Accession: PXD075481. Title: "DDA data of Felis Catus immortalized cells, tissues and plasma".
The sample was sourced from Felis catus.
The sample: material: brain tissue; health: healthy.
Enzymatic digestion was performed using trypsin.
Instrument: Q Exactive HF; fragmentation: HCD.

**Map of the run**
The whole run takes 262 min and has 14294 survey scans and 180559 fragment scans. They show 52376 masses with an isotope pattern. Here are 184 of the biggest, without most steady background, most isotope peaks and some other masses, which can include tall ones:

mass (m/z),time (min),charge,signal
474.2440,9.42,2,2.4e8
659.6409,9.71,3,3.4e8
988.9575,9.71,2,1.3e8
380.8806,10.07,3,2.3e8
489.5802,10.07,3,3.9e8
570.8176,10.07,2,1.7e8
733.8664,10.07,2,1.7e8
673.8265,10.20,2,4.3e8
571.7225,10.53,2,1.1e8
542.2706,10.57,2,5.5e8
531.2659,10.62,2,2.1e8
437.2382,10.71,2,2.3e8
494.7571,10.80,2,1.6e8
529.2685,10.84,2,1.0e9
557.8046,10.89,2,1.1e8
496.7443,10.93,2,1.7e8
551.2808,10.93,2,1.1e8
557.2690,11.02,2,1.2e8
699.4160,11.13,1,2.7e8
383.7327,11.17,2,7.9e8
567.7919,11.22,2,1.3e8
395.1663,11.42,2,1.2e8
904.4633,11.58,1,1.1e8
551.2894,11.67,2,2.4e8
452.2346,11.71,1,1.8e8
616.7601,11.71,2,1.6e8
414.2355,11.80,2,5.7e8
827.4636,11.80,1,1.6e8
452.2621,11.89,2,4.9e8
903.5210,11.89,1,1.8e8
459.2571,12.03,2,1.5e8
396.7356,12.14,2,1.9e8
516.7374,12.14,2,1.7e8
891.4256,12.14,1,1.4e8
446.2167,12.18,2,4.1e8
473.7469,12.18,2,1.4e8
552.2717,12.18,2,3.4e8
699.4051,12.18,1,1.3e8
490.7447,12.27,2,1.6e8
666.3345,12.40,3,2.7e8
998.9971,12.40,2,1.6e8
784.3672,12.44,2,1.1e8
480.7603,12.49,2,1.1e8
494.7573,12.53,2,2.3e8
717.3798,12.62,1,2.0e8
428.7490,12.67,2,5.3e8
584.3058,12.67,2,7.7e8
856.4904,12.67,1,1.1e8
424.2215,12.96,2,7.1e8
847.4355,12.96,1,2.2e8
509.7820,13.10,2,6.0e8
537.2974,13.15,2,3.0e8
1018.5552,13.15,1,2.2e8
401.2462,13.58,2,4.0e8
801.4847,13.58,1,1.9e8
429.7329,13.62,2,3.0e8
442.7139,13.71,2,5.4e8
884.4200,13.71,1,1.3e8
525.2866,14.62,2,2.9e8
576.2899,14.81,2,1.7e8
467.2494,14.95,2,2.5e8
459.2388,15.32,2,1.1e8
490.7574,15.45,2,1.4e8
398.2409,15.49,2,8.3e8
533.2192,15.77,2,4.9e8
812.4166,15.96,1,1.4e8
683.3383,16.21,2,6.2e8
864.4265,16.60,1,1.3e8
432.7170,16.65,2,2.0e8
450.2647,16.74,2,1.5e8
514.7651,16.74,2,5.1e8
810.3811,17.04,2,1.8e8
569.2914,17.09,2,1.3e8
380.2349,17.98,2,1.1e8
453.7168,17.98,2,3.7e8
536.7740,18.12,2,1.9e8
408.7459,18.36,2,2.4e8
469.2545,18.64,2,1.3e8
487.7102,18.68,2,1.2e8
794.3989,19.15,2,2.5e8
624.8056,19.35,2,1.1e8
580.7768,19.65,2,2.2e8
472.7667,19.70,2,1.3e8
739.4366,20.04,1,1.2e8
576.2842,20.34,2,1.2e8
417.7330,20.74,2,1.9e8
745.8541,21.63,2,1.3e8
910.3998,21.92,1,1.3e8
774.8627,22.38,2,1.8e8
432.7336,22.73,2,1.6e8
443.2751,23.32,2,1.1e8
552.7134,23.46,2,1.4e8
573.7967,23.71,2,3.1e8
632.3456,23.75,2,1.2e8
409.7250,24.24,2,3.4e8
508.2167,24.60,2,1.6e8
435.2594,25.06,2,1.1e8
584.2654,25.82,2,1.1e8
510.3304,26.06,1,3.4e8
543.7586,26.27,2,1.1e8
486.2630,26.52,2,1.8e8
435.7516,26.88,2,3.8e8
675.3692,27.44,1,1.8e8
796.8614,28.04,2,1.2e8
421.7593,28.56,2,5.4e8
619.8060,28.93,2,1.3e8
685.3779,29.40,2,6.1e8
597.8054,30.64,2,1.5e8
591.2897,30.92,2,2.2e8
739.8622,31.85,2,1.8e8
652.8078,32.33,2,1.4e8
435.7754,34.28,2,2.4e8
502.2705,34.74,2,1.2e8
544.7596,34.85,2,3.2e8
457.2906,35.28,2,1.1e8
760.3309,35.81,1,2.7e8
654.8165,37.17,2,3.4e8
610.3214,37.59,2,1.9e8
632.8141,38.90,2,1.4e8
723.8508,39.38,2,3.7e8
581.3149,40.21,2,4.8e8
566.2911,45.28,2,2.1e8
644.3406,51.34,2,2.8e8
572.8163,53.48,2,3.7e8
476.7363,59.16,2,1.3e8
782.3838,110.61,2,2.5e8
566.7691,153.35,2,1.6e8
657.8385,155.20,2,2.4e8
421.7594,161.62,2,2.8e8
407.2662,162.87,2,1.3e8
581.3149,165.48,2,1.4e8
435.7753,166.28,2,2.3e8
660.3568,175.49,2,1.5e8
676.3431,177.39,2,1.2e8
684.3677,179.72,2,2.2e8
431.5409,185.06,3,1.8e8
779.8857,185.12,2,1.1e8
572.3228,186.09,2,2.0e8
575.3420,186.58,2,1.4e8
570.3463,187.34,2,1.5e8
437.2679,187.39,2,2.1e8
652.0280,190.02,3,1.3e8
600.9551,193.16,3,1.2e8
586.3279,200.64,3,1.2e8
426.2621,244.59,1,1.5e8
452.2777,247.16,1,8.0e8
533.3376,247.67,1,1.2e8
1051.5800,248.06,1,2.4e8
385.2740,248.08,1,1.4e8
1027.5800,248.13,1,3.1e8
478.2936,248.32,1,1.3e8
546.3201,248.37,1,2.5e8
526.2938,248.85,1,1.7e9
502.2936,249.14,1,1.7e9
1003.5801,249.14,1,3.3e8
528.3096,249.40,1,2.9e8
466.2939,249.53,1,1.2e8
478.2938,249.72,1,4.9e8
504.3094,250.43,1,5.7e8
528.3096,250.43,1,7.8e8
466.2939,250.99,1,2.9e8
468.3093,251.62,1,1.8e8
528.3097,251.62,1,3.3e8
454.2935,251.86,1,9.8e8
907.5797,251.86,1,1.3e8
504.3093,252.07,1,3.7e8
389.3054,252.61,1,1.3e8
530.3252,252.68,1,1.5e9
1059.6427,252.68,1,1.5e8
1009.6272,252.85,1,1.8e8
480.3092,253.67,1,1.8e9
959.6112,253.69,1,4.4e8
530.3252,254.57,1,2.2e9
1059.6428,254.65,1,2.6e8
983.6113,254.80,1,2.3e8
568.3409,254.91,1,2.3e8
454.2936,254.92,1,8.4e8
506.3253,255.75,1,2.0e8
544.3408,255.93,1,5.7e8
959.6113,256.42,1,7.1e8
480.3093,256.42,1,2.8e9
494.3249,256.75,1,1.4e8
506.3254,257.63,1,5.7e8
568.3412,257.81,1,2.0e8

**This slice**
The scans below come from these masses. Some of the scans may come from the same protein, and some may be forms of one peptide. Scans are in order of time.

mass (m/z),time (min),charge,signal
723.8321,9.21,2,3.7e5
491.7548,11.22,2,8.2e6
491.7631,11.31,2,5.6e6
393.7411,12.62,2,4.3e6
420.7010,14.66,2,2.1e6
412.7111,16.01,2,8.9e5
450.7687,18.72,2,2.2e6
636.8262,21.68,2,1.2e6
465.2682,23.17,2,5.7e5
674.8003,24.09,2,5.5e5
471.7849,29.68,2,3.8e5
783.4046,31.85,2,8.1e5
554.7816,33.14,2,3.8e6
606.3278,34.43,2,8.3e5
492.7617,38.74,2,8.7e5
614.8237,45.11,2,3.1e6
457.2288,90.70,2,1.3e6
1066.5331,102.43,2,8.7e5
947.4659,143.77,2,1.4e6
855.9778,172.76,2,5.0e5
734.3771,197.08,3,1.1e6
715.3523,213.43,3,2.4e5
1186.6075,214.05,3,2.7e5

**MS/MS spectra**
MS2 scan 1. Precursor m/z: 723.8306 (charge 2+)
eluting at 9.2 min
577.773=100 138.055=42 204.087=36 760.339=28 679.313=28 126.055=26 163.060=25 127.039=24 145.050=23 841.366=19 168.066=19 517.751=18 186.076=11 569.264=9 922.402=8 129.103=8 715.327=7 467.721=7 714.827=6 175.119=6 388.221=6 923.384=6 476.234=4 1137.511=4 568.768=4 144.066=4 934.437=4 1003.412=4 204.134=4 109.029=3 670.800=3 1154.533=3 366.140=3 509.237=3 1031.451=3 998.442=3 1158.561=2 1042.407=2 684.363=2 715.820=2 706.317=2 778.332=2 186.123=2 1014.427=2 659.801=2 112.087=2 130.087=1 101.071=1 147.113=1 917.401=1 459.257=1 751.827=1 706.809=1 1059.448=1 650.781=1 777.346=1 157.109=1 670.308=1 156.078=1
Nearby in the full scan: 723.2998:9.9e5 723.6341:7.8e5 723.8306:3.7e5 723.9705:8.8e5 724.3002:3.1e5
Fragment matches: 147.113: y1 +K; 204.134: y2 +G; 388.221: y4 +PS; 459.257: y5 +A; 684.363: y7 +PQ; 1158.561: y11; 659.801: y12 2+ +C[Carbamidomethyl]; 1059.448: b9; 650.781: b12 2+ +PSG; 129.103: y1-H2O; 130.087: y1-NH3; 186.123: y2-H2O; 101.071: a1; 1031.451: a9; 714.827: precursor-H2O 2+; 715.327: precursor-NH3 2+; 112.087: R-NH3 immonium
First choice: QC[Carbamidomethyl]C[Carbamidomethyl]GTRPQAPSGK 90%

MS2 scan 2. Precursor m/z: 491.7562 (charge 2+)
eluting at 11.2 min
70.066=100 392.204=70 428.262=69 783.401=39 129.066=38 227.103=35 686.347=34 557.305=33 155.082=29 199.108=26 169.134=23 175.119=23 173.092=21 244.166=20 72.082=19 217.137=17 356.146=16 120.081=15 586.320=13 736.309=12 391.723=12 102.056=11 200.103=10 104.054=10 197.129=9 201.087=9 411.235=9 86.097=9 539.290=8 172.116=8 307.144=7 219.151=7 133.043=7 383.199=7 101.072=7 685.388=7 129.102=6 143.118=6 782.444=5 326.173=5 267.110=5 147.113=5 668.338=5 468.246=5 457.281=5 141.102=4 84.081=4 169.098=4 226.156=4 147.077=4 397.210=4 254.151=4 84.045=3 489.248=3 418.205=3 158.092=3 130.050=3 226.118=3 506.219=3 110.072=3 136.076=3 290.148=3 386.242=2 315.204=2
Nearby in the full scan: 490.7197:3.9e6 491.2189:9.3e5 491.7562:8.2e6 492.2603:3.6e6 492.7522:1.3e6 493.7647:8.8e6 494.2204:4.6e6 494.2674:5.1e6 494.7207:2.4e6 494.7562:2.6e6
Fragment matches: 147.113: y1 +K; 244.166: y2 +P; 315.204: y3 +A; 386.242: y4 +A; 457.281: y5 +A; 586.320: y6 +E; 685.388: y7 +V; 782.444: y8 +P; 391.723: y8 2+; 201.087: b2 +AE; 397.210: b4 +PV; 668.338: b7 +EAA; 129.102: y1-H2O; 226.156: y2-H2O; 173.092: a2; 326.173: internal-EPV; 468.246: internal-PVEAA; 70.066: P immonium; 72.082: V immonium; 84.045: E-H2O immonium; 84.081: K-NH3 immonium; 102.056: E immonium
First choice: AEPVEAAAPK 90%

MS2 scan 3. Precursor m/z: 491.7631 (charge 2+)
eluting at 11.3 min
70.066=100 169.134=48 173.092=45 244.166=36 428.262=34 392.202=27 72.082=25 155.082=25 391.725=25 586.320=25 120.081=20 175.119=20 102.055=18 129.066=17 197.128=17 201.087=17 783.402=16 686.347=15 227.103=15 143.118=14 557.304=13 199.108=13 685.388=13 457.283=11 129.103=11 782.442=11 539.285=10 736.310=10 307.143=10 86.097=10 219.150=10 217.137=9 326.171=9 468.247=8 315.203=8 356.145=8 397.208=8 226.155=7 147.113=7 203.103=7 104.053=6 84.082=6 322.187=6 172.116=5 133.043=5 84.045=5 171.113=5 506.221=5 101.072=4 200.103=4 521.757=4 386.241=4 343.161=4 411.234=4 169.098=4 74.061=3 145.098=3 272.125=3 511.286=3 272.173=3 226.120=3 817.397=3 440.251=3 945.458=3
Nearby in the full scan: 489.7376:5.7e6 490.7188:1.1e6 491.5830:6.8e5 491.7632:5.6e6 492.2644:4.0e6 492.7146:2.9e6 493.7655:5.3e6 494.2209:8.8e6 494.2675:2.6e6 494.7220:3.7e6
Same precursor as scan 2 and at about the same time. Recurring here: scan 2's y1, y2, y3, y4, y6, y7, y8 and y8 2+.
Fragment matches: 147.113: y1 +K; 244.166: y2 +P; 315.203: y3 +A; 386.241: y4 +A; 586.320: y6 +EA; 685.388: y7 +V; 782.442: y8 +P; 391.725: y8 2+; 201.087: b2 +AE; 397.208: b4 +PV; 129.103: y1-H2O; 226.155: y2-H2O; 440.251: y5-NH3; 173.092: a2; 272.125: internal-EAA; 326.171: internal-EPV; 343.161: internal-EAAA; 468.247: internal-PVEAA; 539.285: internal-PVEAAA; 70.066: P immonium; 72.082: V immonium; 84.045: E-H2O immonium; 84.082: K-NH3 immonium; 102.055: E immonium
First choice: AEPVEAAAPK 99%

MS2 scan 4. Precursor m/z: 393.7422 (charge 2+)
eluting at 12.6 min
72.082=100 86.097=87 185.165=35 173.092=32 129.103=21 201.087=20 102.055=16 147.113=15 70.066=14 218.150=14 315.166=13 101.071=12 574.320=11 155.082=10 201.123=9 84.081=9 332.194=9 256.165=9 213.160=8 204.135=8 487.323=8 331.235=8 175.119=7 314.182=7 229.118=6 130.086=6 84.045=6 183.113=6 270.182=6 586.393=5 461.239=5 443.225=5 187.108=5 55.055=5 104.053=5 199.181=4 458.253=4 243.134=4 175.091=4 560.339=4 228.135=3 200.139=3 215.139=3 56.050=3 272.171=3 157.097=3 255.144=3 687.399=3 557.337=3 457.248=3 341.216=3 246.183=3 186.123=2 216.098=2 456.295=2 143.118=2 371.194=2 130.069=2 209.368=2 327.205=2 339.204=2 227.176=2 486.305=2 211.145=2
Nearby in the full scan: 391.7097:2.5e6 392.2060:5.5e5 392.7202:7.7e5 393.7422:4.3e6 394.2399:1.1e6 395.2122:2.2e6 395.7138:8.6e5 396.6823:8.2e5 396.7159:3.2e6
Fragment matches: 147.113: y1 +K; 218.150: y2 +A; 331.235: y3 +I; 487.323: y5 +GV; 586.393: y6 +V; 201.087: b2 +AE; 129.103: y1-H2O; 130.086: y1-NH3; 200.139: y2-H2O; 201.123: y2-NH3; 173.092: a2; 157.097: internal-VG; 185.165: internal-VI-CO; 213.160: internal-VI; 229.118: internal-EV; 256.165: internal-VGV; 270.182: internal-GVI; 341.216: internal-GVIA; 72.082: V immonium; 84.045: E-H2O immonium; 84.081: K-NH3 immonium; 86.097: L/I immonium; 102.055: E immonium
First choice: AEVGVIAK 80%

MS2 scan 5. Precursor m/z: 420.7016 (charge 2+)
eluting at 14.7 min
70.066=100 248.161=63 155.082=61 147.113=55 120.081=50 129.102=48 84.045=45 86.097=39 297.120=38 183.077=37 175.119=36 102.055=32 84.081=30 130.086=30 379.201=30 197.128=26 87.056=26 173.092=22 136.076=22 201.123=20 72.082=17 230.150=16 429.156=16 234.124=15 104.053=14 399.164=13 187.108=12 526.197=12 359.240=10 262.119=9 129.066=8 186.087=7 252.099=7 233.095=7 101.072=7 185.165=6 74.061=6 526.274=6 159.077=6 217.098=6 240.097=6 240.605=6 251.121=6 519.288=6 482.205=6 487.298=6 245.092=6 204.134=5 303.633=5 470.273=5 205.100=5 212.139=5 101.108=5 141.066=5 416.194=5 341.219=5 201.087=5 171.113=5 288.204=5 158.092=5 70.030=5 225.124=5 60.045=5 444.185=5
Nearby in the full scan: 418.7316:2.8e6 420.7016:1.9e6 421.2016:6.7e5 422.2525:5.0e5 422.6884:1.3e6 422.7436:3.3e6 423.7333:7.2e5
Fragment matches: 147.113: y1 +K; 248.161: y2 +T; 379.201: y3 +M; 526.274: y4 +F; 201.087: b2 +EA; 129.102: y1-H2O; 130.086: y1-NH3; 230.150: y2-H2O; 183.077: b2-H2O; 297.120: b3-H2O; 444.185: b4-H2O; 102.055: a1; 173.092: a2; 74.061: T immonium; 84.045: E-H2O immonium; 84.081: K-NH3 immonium; 87.056: N immonium; 101.108: K immonium; 104.053: M immonium; 120.081: F immonium
First choice: EANFMTK 98%

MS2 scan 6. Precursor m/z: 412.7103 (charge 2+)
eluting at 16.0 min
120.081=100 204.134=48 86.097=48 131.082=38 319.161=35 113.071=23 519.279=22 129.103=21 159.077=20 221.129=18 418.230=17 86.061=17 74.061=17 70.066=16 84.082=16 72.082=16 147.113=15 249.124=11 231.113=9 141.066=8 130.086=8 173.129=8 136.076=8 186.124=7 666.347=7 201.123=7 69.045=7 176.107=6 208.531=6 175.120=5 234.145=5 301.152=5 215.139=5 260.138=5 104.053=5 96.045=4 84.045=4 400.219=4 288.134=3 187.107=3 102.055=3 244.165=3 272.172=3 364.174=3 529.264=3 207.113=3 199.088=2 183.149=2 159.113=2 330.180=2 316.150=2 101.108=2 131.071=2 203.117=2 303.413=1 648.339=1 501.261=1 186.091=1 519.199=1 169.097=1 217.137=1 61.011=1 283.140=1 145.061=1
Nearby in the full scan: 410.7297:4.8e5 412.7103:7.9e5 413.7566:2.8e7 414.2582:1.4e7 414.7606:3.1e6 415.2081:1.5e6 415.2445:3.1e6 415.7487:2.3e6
Fragment matches: 147.113: y1 +K; 204.134: y2 +G; 319.161: y3 +D; 418.230: y4 +V; 519.279: y5 +T; 666.347: y6 +F; 159.077: b2 +GT; 129.103: y1-H2O; 130.086: y1-NH3; 186.124: y2-H2O; 187.107: y2-NH3; 301.152: y3-H2O; 400.219: y4-H2O; 648.339: y6-H2O; 141.066: b2-H2O; 288.134: b3-H2O; 131.082: a2; 173.129: internal-TV-CO; 201.123: internal-TV; 221.129: internal-TF-CO; 231.113: internal-TF-H2O; 249.124: internal-TF; 316.150: internal-TVD; 72.082: V immonium; 74.061: T immonium; 84.082: K-NH3 immonium; 101.108: K immonium; 120.081: F immonium
First choice: GTFTVDGK 99%

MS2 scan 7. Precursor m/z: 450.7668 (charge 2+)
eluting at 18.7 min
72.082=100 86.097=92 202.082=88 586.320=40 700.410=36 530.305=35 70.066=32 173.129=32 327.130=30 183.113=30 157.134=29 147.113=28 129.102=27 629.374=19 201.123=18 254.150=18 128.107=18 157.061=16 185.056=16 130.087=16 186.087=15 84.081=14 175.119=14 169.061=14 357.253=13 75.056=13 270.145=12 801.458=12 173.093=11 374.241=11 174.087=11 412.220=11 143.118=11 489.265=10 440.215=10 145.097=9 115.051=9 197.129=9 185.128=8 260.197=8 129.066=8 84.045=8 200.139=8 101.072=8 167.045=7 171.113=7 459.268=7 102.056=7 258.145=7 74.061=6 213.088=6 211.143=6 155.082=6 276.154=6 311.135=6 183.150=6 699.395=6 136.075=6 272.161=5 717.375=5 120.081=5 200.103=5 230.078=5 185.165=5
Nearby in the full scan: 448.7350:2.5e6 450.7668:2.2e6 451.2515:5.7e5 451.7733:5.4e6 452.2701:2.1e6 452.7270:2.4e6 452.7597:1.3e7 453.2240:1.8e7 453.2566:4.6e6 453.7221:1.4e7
Fragment matches: 175.119: y1 +R; 459.268: y4 +NLG; 530.305: y5 +A; 629.374: y6 +V; 700.410: y7 +A; 801.458: y8 +T; 201.123: b2 +VT; 272.161: b3 +A; 183.113: b2-H2O; 254.150: b3-H2O; 173.129: a2; 72.082: V immonium; 74.061: T immonium; 86.097: L/I immonium
First choice: VTAVANLGR 99%
Looks chimeric with: SNLPDNLK (2+, m/z 450.74): 147.113: y1; 202.082: b2; 260.197: y2; 374.241: y3; 412.220: b4; 489.265: y4; 586.320: y5

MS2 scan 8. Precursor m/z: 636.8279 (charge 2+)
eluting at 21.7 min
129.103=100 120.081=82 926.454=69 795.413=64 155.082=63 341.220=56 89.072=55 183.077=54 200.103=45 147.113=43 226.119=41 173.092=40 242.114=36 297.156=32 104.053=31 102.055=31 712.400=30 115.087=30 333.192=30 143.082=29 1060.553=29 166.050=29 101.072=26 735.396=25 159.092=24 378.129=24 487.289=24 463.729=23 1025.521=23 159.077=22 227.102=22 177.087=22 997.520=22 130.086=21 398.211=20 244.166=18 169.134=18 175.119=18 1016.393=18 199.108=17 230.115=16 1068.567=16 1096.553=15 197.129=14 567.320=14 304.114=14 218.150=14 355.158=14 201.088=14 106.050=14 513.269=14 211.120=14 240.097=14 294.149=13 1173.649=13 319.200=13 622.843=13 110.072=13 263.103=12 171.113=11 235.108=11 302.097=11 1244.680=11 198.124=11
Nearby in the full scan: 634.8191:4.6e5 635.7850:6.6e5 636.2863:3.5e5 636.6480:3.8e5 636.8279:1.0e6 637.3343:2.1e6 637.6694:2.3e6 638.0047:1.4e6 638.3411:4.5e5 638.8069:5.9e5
Fragment matches: 106.050: y1 +S; 177.087: y2 +A; 795.413: b7; 398.211: b7 2+; 926.454: b8 +M; 463.729: b8 2+; 1025.521: b9 +V; 513.269: b9 2+; 1096.553: b10 +A; 159.077: y2-H2O; 230.115: y3-H2O; 211.120: b2-NH3; 1068.567: a10; 101.072: Q immonium; 104.053: M immonium
First choice: ARPQQVDMVAAS 90%
Looks chimeric with: AQPGSPQALGGPHGPAPATAK (3+, m/z 637.33): 147.113: y1; 200.103: b2; 218.150: y2; 297.156: b3; 319.200: y3; 487.289: y5; 712.400: y8; 1060.553: y12; 1173.649: y13; 1244.680: y14

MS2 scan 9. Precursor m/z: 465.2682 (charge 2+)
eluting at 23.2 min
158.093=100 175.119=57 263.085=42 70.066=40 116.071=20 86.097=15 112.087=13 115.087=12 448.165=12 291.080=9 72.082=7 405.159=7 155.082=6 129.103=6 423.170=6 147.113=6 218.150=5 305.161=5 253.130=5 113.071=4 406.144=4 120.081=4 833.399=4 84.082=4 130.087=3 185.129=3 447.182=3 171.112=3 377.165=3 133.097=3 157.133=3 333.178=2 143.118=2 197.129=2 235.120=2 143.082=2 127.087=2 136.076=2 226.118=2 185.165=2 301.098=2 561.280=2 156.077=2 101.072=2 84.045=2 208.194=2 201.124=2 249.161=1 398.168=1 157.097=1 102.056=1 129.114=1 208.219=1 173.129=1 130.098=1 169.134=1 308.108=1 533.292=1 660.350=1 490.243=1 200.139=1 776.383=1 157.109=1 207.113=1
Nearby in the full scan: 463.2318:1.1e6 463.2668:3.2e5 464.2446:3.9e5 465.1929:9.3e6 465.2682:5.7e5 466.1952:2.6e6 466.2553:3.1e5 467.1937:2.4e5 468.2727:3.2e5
Fragment matches: 175.119: y1 +R; 490.243: y3 +WE; 561.280: y4 +A; 660.350: y5 +V; 171.112: b2 +AV; 157.109: y1-H2O; 158.093: y1-NH3; 143.118: a2; 72.082: V immonium; 84.045: E-H2O immonium; 102.056: E immonium; 112.087: R-NH3 immonium; 129.114: R immonium
First choice: AVVVAWER 40%

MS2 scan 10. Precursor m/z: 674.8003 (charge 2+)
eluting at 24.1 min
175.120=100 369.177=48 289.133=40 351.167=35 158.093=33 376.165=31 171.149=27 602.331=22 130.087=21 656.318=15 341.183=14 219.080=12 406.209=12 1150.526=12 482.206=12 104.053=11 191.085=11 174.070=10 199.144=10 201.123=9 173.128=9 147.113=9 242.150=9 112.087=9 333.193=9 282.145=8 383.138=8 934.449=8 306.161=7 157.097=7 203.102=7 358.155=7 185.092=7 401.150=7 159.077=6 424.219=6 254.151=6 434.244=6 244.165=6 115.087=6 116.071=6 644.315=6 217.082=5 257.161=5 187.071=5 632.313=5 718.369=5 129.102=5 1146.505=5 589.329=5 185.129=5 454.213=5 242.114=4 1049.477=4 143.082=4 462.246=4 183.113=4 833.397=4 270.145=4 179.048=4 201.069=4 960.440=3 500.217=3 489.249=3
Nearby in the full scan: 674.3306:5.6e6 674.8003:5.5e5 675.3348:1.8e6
Fragment matches: 147.113: y1 +K; 333.193: y2 +W; 434.244: y3 +T; 602.331: y5 +PA; 960.440: y8 +END; 1146.505: y10 +GE; 203.102: b2 +TT; 129.102: y1-H2O; 130.087: y1-NH3; 185.092: b2-H2O; 242.114: b3-H2O
First choice: TTGEENDPATWK 90%

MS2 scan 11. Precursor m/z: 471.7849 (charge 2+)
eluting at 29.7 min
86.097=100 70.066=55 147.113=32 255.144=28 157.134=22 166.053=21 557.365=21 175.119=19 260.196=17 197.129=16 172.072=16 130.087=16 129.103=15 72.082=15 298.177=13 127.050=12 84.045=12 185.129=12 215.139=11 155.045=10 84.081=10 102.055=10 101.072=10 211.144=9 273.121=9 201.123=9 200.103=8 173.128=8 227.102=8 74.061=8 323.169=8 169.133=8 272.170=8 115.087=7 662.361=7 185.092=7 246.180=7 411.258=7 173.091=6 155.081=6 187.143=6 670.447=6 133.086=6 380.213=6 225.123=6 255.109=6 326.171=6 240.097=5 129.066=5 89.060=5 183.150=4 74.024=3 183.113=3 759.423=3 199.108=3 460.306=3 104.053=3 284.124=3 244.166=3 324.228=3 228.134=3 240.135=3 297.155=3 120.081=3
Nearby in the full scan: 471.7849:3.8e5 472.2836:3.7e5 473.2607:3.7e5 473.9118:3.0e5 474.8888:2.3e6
Fragment matches: 147.113: y1 +K; 260.196: y2 +I; 557.365: y5 +SPI; 670.447: y6 +I; 172.072: b2 +GN; 273.121: b3 +T; 129.103: y1-H2O; 130.087: y1-NH3; 155.045: b2-NH3; 255.109: b3-H2O; 298.177: internal-ISP; 324.228: internal-PII; 411.258: internal-ISPI; 70.066: P immonium; 74.061: T immonium; 84.081: K-NH3 immonium; 86.097: L/I immonium
First choice: GNTISPIIK 75%

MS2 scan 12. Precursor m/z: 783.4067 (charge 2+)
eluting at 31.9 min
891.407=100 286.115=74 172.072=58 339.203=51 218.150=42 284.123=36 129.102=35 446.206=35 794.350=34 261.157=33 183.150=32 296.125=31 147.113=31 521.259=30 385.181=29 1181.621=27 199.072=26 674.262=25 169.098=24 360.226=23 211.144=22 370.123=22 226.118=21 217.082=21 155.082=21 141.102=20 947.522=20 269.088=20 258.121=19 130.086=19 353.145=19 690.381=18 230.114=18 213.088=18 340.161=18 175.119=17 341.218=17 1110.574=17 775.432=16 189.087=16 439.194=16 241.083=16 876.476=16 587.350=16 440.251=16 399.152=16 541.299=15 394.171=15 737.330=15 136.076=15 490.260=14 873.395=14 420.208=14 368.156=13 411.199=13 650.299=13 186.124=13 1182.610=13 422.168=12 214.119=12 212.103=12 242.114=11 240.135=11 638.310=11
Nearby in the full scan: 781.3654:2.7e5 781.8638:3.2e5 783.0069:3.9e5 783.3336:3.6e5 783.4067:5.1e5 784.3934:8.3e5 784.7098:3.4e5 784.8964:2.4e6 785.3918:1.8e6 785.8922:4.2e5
Fragment matches: 147.113: y1 +K; 261.157: y2 +N; 360.226: y3 +V; 587.350: y6 +GGI; 775.432: y8 +ST; 876.476: y9 +T; 947.522: y10 +A; 1110.574: y11 +Y; 1181.621: y12 +A; 172.072: b2 +NG; 286.115: b3 +N; 385.181: b4 +V; 129.102: y1-H2O; 130.086: y1-NH3; 269.088: b3-NH3; 368.156: b4-NH3; 439.194: b5-NH3; 258.121: a3; 136.076: Y immonium
First choice: NGNVAYATSTGGIVNK 99%
Looks chimeric with: ESPLQTPADDGSEEPGSETSDAK (3+, m/z 783.01): 217.082: b2; 218.150: y2; 420.208: y4; 521.259: y5; 650.299: y6; 737.330: y7; 794.350: y8; 891.407: y9

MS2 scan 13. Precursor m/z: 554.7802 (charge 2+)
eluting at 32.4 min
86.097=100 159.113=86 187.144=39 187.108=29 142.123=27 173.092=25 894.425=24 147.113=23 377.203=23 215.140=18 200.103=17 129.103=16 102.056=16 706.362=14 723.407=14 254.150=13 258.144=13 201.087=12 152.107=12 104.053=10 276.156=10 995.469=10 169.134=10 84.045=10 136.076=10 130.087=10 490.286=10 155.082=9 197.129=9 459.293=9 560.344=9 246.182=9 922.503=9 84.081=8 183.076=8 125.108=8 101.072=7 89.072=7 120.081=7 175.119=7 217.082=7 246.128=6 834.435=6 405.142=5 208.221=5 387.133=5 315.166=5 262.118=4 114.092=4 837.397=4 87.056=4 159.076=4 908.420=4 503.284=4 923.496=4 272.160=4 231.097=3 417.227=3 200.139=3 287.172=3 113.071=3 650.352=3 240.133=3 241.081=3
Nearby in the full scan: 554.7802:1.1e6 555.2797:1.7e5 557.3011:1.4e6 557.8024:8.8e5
Fragment matches: 147.113: y1 +K; 276.156: y2 +E; 377.203: y3 +T; 490.286: y4 +I; 706.362: y6 +SE; 837.397: y7 +M; 894.425: y8 +G; 995.469: y9 +T; 215.140: b2 +LT; 272.160: b3 +G; 129.103: y1-H2O; 130.087: y1-NH3; 258.144: y2-H2O; 197.129: b2-H2O; 254.150: b3-H2O; 187.144: a2; 159.076: internal-TG; 217.082: internal-SE; 231.097: internal-TE; 405.142: internal-GMSE; 84.045: E-H2O immonium; 84.081: K-NH3 immonium; 86.097: L/I immonium; 102.056: E immonium; 104.053: M immonium
First choice: LTGMSEITEK 99%

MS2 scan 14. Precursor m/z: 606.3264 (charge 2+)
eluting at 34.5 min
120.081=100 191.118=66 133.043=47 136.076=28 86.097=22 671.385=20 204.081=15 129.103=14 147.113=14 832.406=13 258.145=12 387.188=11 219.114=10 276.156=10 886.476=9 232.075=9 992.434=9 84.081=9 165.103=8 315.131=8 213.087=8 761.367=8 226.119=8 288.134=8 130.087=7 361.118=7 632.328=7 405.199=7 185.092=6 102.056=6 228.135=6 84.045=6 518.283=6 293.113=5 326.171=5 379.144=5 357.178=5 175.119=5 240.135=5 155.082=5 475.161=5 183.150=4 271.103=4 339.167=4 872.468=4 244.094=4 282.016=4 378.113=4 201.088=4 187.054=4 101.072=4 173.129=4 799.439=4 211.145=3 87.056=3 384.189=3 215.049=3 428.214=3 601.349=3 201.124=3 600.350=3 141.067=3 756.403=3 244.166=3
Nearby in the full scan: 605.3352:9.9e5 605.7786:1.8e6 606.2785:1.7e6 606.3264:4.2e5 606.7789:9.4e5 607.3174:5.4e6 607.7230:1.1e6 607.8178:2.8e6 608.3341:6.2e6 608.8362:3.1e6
Fragment matches: 175.119: y1 +R; 671.385: y7; 799.439: y8 +Q; 886.476: y9 +S; 213.087: b2 +DP; 326.171: b3 +L; 185.092: a2; 84.045: Q-NH3 immonium; 86.097: L/I immonium; 101.072: Q immonium
First choice: DPLSQPLAAGSR 90%

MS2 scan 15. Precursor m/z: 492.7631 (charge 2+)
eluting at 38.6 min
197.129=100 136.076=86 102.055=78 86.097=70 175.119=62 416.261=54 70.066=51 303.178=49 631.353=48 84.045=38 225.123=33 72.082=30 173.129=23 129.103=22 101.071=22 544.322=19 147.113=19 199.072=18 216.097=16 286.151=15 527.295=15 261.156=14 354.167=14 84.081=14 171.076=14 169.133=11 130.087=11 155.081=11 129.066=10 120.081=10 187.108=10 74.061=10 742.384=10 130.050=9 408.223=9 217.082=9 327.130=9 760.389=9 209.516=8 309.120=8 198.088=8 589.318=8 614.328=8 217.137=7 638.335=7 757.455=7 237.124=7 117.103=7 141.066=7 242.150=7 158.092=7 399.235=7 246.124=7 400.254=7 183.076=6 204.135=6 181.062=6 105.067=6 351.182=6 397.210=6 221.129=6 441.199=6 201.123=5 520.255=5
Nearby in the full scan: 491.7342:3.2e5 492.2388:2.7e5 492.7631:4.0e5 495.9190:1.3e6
Fragment matches: 175.119: y1 +R; 303.178: y2 +Q; 416.261: y3 +L; 544.322: y4 +Q; 631.353: y5 +S; 760.389: y6 +E; 225.123: b2 +[Gln->pyro-Glu]-QL; 354.167: b3 +E; 441.199: b4 +S; 158.092: y1-NH3; 286.151: y2-NH3; 399.235: y3-NH3; 527.295: y4-NH3; 614.328: y5-NH3; 742.384: y6-H2O; 84.045: a1; 197.129: a2; 198.088: internal-SQ-H2O; 199.072: internal-ES-H2O; 216.097: internal-SQ; 217.082: internal-ES; 242.150: internal-QL; 86.097: L/I immonium; 101.071: Q immonium; 102.055: E immonium
First choice: [Gln->pyro-Glu]-QLESQLQR 99%

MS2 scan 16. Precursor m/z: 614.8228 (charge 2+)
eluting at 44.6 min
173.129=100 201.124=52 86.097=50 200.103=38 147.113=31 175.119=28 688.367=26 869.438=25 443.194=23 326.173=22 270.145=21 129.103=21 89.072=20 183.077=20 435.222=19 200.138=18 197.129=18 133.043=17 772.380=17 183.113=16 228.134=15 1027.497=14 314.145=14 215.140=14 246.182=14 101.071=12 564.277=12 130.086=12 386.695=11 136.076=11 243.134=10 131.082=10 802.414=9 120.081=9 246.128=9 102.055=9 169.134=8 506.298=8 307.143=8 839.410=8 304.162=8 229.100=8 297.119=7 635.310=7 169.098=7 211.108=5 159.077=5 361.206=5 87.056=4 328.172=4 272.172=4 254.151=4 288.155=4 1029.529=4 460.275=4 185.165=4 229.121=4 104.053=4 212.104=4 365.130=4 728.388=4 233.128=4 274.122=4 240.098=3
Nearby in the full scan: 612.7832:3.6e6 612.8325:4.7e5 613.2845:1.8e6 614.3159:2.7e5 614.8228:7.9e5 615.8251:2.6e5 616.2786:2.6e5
Fragment matches: 147.113: y1 +K; 246.182: y2 +V; 361.206: y3 +D; 460.275: y4 +V; 688.367: y6 +PM; 802.414: y7 +N; 1029.529: y9 +NL; 200.103: b2 +AQ; 314.145: b3 +N; 129.103: y1-H2O; 130.086: y1-NH3; 183.077: b2-NH3; 297.119: b3-NH3; 443.194: internal-PMVD; 86.097: L/I immonium; 87.056: N immonium; 101.071: Q immonium; 104.053: M immonium
First choice: AQNLNPMVDVK 99%

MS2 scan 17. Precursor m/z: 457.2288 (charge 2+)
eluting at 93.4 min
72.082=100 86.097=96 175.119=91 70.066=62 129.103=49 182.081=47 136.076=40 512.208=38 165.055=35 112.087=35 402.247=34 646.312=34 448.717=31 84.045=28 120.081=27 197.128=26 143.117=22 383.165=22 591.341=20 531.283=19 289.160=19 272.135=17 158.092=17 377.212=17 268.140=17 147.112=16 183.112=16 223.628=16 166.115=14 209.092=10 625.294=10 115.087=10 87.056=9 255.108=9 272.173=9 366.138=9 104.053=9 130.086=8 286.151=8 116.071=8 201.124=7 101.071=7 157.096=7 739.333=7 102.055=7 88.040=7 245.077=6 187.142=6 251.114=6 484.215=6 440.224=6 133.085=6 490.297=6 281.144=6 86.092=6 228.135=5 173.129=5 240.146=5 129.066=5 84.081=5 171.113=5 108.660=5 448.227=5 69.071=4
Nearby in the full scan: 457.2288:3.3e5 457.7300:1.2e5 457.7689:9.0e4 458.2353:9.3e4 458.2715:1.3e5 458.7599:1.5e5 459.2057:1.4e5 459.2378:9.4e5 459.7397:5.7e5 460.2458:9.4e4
Fragment matches: 175.119: y1 +R; 289.160: y2 +N; 402.247: y3 +L; 531.283: y4 +E; 646.312: y5 +D; 268.140: b2 +[Gln->pyro-Glu]-QR; 383.165: b3 +D; 512.208: b4 +E; 625.294: b5 +L; 739.333: b6 +N; 158.092: y1-NH3; 272.135: y2-NH3; 251.114: b2-NH3; 366.138: b3-NH3; 84.045: a1; 240.146: a2; 484.215: a4; 448.227: precursor-H2O 2+; 448.717: precursor-NH3 2+; 228.135: internal-LN; 245.077: internal-DE; 86.097: L/I immonium; 87.056: N immonium; 88.040: D immonium; 101.071: Q immonium; 102.055: E immonium; 112.087: R-NH3 immonium
First choice: [Gln->pyro-Glu]-QRDELNR 99%

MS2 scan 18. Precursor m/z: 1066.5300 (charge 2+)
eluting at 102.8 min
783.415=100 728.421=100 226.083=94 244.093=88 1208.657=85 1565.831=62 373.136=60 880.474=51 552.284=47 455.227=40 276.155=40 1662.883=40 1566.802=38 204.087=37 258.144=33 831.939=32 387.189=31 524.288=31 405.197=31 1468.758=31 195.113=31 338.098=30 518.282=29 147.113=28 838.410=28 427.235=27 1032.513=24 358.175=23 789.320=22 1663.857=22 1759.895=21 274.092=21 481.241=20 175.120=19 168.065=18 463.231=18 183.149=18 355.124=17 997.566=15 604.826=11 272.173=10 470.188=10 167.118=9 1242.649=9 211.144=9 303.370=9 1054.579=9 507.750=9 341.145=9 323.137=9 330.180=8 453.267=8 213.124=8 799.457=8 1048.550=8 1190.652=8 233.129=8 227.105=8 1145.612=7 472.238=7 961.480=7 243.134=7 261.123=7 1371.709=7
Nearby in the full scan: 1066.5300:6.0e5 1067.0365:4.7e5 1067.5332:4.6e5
Fragment matches: 147.113: y1 +K; 276.155: y2 +E; 405.197: y3 +E; 518.282: y4 +L; 728.421: y6 +PL; 799.457: y7 +A; 997.566: y9 +PT; 1054.579: y10 +G; 1208.657: y12 +PG; 604.826: y12 2+; 1371.709: y13 +Y; 1468.758: y14 +P; 1565.831: y15 +P; 783.415: y15 2+; 1662.883: y16 +P; 831.939: y16 2+; 880.474: y17 2+ +P; 244.093: b2 +[Acetyl]-SN; 373.136: b3 +E; 470.188: b4 +P; 258.144: y2-H2O; 387.189: y3-H2O; 1190.652: y12-H2O; 226.083: b2-H2O; 355.124: b3-H2O; 167.118: internal-PP-CO; 183.149: internal-PL-CO; 195.113: internal-PP; 211.144: internal-PL; 227.105: internal-EP; 233.129: internal-PY-CO; 243.134: internal-LE; 261.123: internal-PY; 323.137: internal-NEP-H2O; 341.145: internal-NEP; 358.175: internal-PPY; 455.227: internal-PPPY; 481.241: internal-PGGPTA; 552.284: internal-PPPPY
First choice: [Acetyl]-SNEPPPPYPGGPTAPLLEEK 99%

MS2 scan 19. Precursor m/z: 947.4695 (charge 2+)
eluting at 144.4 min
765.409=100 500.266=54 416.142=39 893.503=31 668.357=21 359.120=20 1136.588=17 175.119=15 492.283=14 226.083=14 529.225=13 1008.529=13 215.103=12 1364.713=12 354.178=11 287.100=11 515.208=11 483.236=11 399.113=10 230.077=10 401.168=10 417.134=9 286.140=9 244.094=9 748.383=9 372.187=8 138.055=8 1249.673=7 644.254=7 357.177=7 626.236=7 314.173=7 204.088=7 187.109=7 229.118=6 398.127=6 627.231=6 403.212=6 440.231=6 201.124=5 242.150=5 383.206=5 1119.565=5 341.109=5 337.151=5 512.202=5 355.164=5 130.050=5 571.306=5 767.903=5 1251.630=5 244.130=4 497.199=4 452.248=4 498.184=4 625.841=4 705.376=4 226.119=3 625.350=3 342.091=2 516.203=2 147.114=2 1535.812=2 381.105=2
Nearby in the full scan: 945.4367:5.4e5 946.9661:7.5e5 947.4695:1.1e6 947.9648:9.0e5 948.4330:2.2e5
Fragment matches: 147.114: y1 +K; 492.283: y4 +PTF; 1251.630: y12; 1364.713: y13 +I; 512.202: b6-H2O
First choice: GQESAGIVTSDGNSVPTFK 45%

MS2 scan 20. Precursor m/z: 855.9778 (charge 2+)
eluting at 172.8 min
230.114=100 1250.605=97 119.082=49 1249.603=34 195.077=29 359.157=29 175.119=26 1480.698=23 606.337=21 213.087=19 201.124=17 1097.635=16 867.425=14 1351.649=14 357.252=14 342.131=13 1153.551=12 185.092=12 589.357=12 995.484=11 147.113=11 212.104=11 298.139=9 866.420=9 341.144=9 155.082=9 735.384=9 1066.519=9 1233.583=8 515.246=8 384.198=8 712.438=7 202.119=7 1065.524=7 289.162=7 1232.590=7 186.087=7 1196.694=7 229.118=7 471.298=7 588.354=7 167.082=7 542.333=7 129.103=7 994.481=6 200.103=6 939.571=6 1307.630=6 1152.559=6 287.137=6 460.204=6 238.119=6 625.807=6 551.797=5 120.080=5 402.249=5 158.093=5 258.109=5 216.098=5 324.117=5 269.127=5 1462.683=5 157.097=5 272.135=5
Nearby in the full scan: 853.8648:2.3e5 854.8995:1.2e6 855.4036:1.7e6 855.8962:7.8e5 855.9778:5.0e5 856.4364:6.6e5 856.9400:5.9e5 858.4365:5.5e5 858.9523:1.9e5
Fragment matches: 147.113: y1 +K; 357.252: y3 +PI; 471.298: y4 +N; 542.333: y5 +A; 712.438: y7 +GI; 939.571: y9 +VQ; 1097.635: y11 +SA; 1196.694: y12 +V; 229.118: b2 +DL; 515.246: b6; 129.103: y1-H2O; 298.139: b3-H2O; 201.124: a2
First choice: DLSAGAVSAVQGIANPIK 90%
Looks chimeric with: TQETPSAQMEGFLNR (2+, m/z 854.91): 175.119: y1; 230.114: b2; 289.162: y2; 359.157: b3; 402.249: y3; 460.204: b4; 606.337: y5; 735.384: y6; 866.420: y7; 994.481: y8; 1065.524: y9; 1249.603: y11

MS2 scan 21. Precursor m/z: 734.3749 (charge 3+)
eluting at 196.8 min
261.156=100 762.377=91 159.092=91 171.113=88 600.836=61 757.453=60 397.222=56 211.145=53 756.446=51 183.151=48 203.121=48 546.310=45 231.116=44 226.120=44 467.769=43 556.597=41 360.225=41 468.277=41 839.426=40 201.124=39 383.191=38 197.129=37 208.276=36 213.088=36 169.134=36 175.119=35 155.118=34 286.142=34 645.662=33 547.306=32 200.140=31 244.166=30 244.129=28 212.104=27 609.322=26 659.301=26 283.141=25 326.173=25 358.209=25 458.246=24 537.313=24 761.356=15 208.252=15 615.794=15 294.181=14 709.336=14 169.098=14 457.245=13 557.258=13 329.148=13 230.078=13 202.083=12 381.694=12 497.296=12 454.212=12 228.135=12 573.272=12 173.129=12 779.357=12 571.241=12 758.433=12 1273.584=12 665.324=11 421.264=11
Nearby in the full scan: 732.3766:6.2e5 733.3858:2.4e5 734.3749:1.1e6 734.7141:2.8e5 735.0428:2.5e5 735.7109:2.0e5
Fragment matches: 175.119: y1 +R; 421.264: y3 +FV; 665.324: y5 +ED; 762.377: y6 +P; 381.694: y6 2+; 230.078: b2 +ND; 329.148: b3 +V; 557.258: b5 +LD; 202.083: a2
First choice: NDVLDSLGVSPDLLPEDFVR as its M+1 isotope 85%

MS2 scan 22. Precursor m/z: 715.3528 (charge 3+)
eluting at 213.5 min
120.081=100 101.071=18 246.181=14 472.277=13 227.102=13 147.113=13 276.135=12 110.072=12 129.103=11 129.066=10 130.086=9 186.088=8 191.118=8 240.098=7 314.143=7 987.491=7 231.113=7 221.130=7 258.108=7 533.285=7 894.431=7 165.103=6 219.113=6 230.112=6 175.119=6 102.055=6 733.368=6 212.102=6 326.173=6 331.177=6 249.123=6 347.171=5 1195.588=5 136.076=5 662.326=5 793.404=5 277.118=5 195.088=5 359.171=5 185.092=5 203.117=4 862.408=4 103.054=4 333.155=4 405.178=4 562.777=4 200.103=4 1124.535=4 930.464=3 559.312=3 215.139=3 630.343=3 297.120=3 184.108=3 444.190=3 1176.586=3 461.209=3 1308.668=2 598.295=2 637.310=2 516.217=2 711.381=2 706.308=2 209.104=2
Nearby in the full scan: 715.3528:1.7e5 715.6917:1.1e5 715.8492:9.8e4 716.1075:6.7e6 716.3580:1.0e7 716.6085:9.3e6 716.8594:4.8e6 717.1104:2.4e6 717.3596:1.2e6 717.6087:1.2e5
Fragment matches: 175.119: y1 +R; 533.285: y5; 662.326: y6 +E; 733.368: y7 +A; 862.408: y8 +E; 894.431: b8; 240.098: internal-AEG-H2O; 258.108: internal-AEG; 405.178: internal-FQE; 101.071: Q immonium; 102.055: E immonium; 110.072: H immonium; 120.081: F immonium
First choice: GLDTHLEQIFQEAEGMVAR 90%

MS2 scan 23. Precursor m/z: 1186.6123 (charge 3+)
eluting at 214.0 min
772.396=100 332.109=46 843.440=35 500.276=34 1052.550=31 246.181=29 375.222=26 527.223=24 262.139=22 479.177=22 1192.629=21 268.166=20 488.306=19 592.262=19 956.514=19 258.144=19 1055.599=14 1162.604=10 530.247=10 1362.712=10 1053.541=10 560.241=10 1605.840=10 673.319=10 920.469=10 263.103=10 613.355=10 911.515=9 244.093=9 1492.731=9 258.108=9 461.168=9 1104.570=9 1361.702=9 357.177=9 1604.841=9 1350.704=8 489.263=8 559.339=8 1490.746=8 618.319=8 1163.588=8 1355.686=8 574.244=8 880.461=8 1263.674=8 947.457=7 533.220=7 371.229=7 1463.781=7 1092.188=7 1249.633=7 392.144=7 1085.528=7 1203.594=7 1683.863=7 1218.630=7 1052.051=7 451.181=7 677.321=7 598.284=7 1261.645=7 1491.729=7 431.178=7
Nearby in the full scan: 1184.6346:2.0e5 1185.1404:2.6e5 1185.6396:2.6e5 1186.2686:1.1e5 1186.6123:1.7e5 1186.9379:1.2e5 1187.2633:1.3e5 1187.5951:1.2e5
Fragment matches: 246.181: y2 +VK; 489.263: y5 +GAD; 772.396: y7 +PW; 843.440: y8 +A; 956.514: y9 +L; 1055.599: y10 +V; 1192.629: y11 +H; 1263.674: y12 +A; 1350.704: y13 +S; 1463.781: y14 +L; 1104.570: y21 2+; 530.247: b5; 677.321: b6 +F; 1218.630: y24-NH3 2+; 268.166: b3-H2O; 244.093: internal-GAD; 332.109: internal-SED; 357.177: internal-LQD; 392.144: internal-EDF; 479.177: internal-SEDF; 527.223: internal-PWGAD
First choice: VVSEDFLQDASASTSSLQDLLSAHVLAPWGADVK as its M+1 isotope 85%

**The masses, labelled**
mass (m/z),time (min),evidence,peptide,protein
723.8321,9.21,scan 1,QC[Carbamidomethyl]C[Carbamidomethyl]GTRPQAPSGK,SLC30A1
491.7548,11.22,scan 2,AEPVEAAAPK,PARP1
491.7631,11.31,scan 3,AEPVEAAAPK,PARP1
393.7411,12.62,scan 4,AEVGVIAK (uncertain),"AP3B2, if the peptide is right"
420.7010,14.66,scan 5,EANFMTK,YARS1
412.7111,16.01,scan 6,GTFTVDGK,GALM
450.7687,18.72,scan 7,VTAVANLGR,AP3B2
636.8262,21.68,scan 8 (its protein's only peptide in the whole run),ARPQQVDMVAAS,CHMP6 (rests on one peptide)
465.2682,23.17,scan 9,AVVVAWER (only a guess),-
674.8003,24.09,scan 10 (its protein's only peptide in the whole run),TTGEENDPATWK,Dynamin-1-like protein (A0ABI7Y3G3) (rests on one peptide)
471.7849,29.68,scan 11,GNTISPIIK (uncertain),"PPAT, if the peptide is right"
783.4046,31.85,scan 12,NGNVAYATSTGGIVNK,ASRGL1
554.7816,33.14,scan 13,LTGMSEITEK,AP3B2
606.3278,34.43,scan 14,DPLSQPLAAGSR,CACNA1B
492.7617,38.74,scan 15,[Gln->pyro-Glu]-QLESQLQR,DMD
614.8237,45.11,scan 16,AQNLNPMVDVK,SAE1
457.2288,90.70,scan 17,[Gln->pyro-Glu]-QRDELNR,PAFAH1B1
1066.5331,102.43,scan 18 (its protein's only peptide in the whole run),[Acetyl]-SNEPPPPYPGGPTAPLLEEK,CDIP1 (rests on one peptide)
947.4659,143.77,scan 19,GQESAGIVTSDGNSVPTFK (only a guess),"PPAT, if the peptide is right"
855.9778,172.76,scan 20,DLSAGAVSAVQGIANPIK,ASRGL1
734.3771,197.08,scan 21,NDVLDSLGVSPDLLPEDFVR as its M+1 isotope,SAE1
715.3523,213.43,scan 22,GLDTHLEQIFQEAEGMVAR,SPTB
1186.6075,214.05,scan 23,VVSEDFLQDASASTSSLQDLLSAHVLAPWGADVK as its M+1 isotope,PARP1

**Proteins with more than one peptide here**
- Scans 2, 3 and 23: 2 peptides of Poly [ADP-ribose] polymerase (PARP1, A0ABI7WKR3). These scans cover residues 665-708 of its 1226 residues.
- Scans 7 and 13: 2 peptides of AP-3 complex subunit beta (AP3B2, A0ABI8A451). These scans cover residues 1064-1073 and 1090-1098 of its 1157 residues. Scan 4 may belong here too.
- Scans 12 and 20: 2 peptides of Isoaspartyl peptidase/L-asparaginase (ASRGL1, A0ABI8ARW8). These scans cover residues 261-278 and 352-367 of its 483 residues.
- Scans 16 and 21: 2 peptides of SUMO-activating enzyme subunit 1 (SAE1, A0ABI8AEC6). These scans cover residues 99-109 and 274-293 of its 346 residues.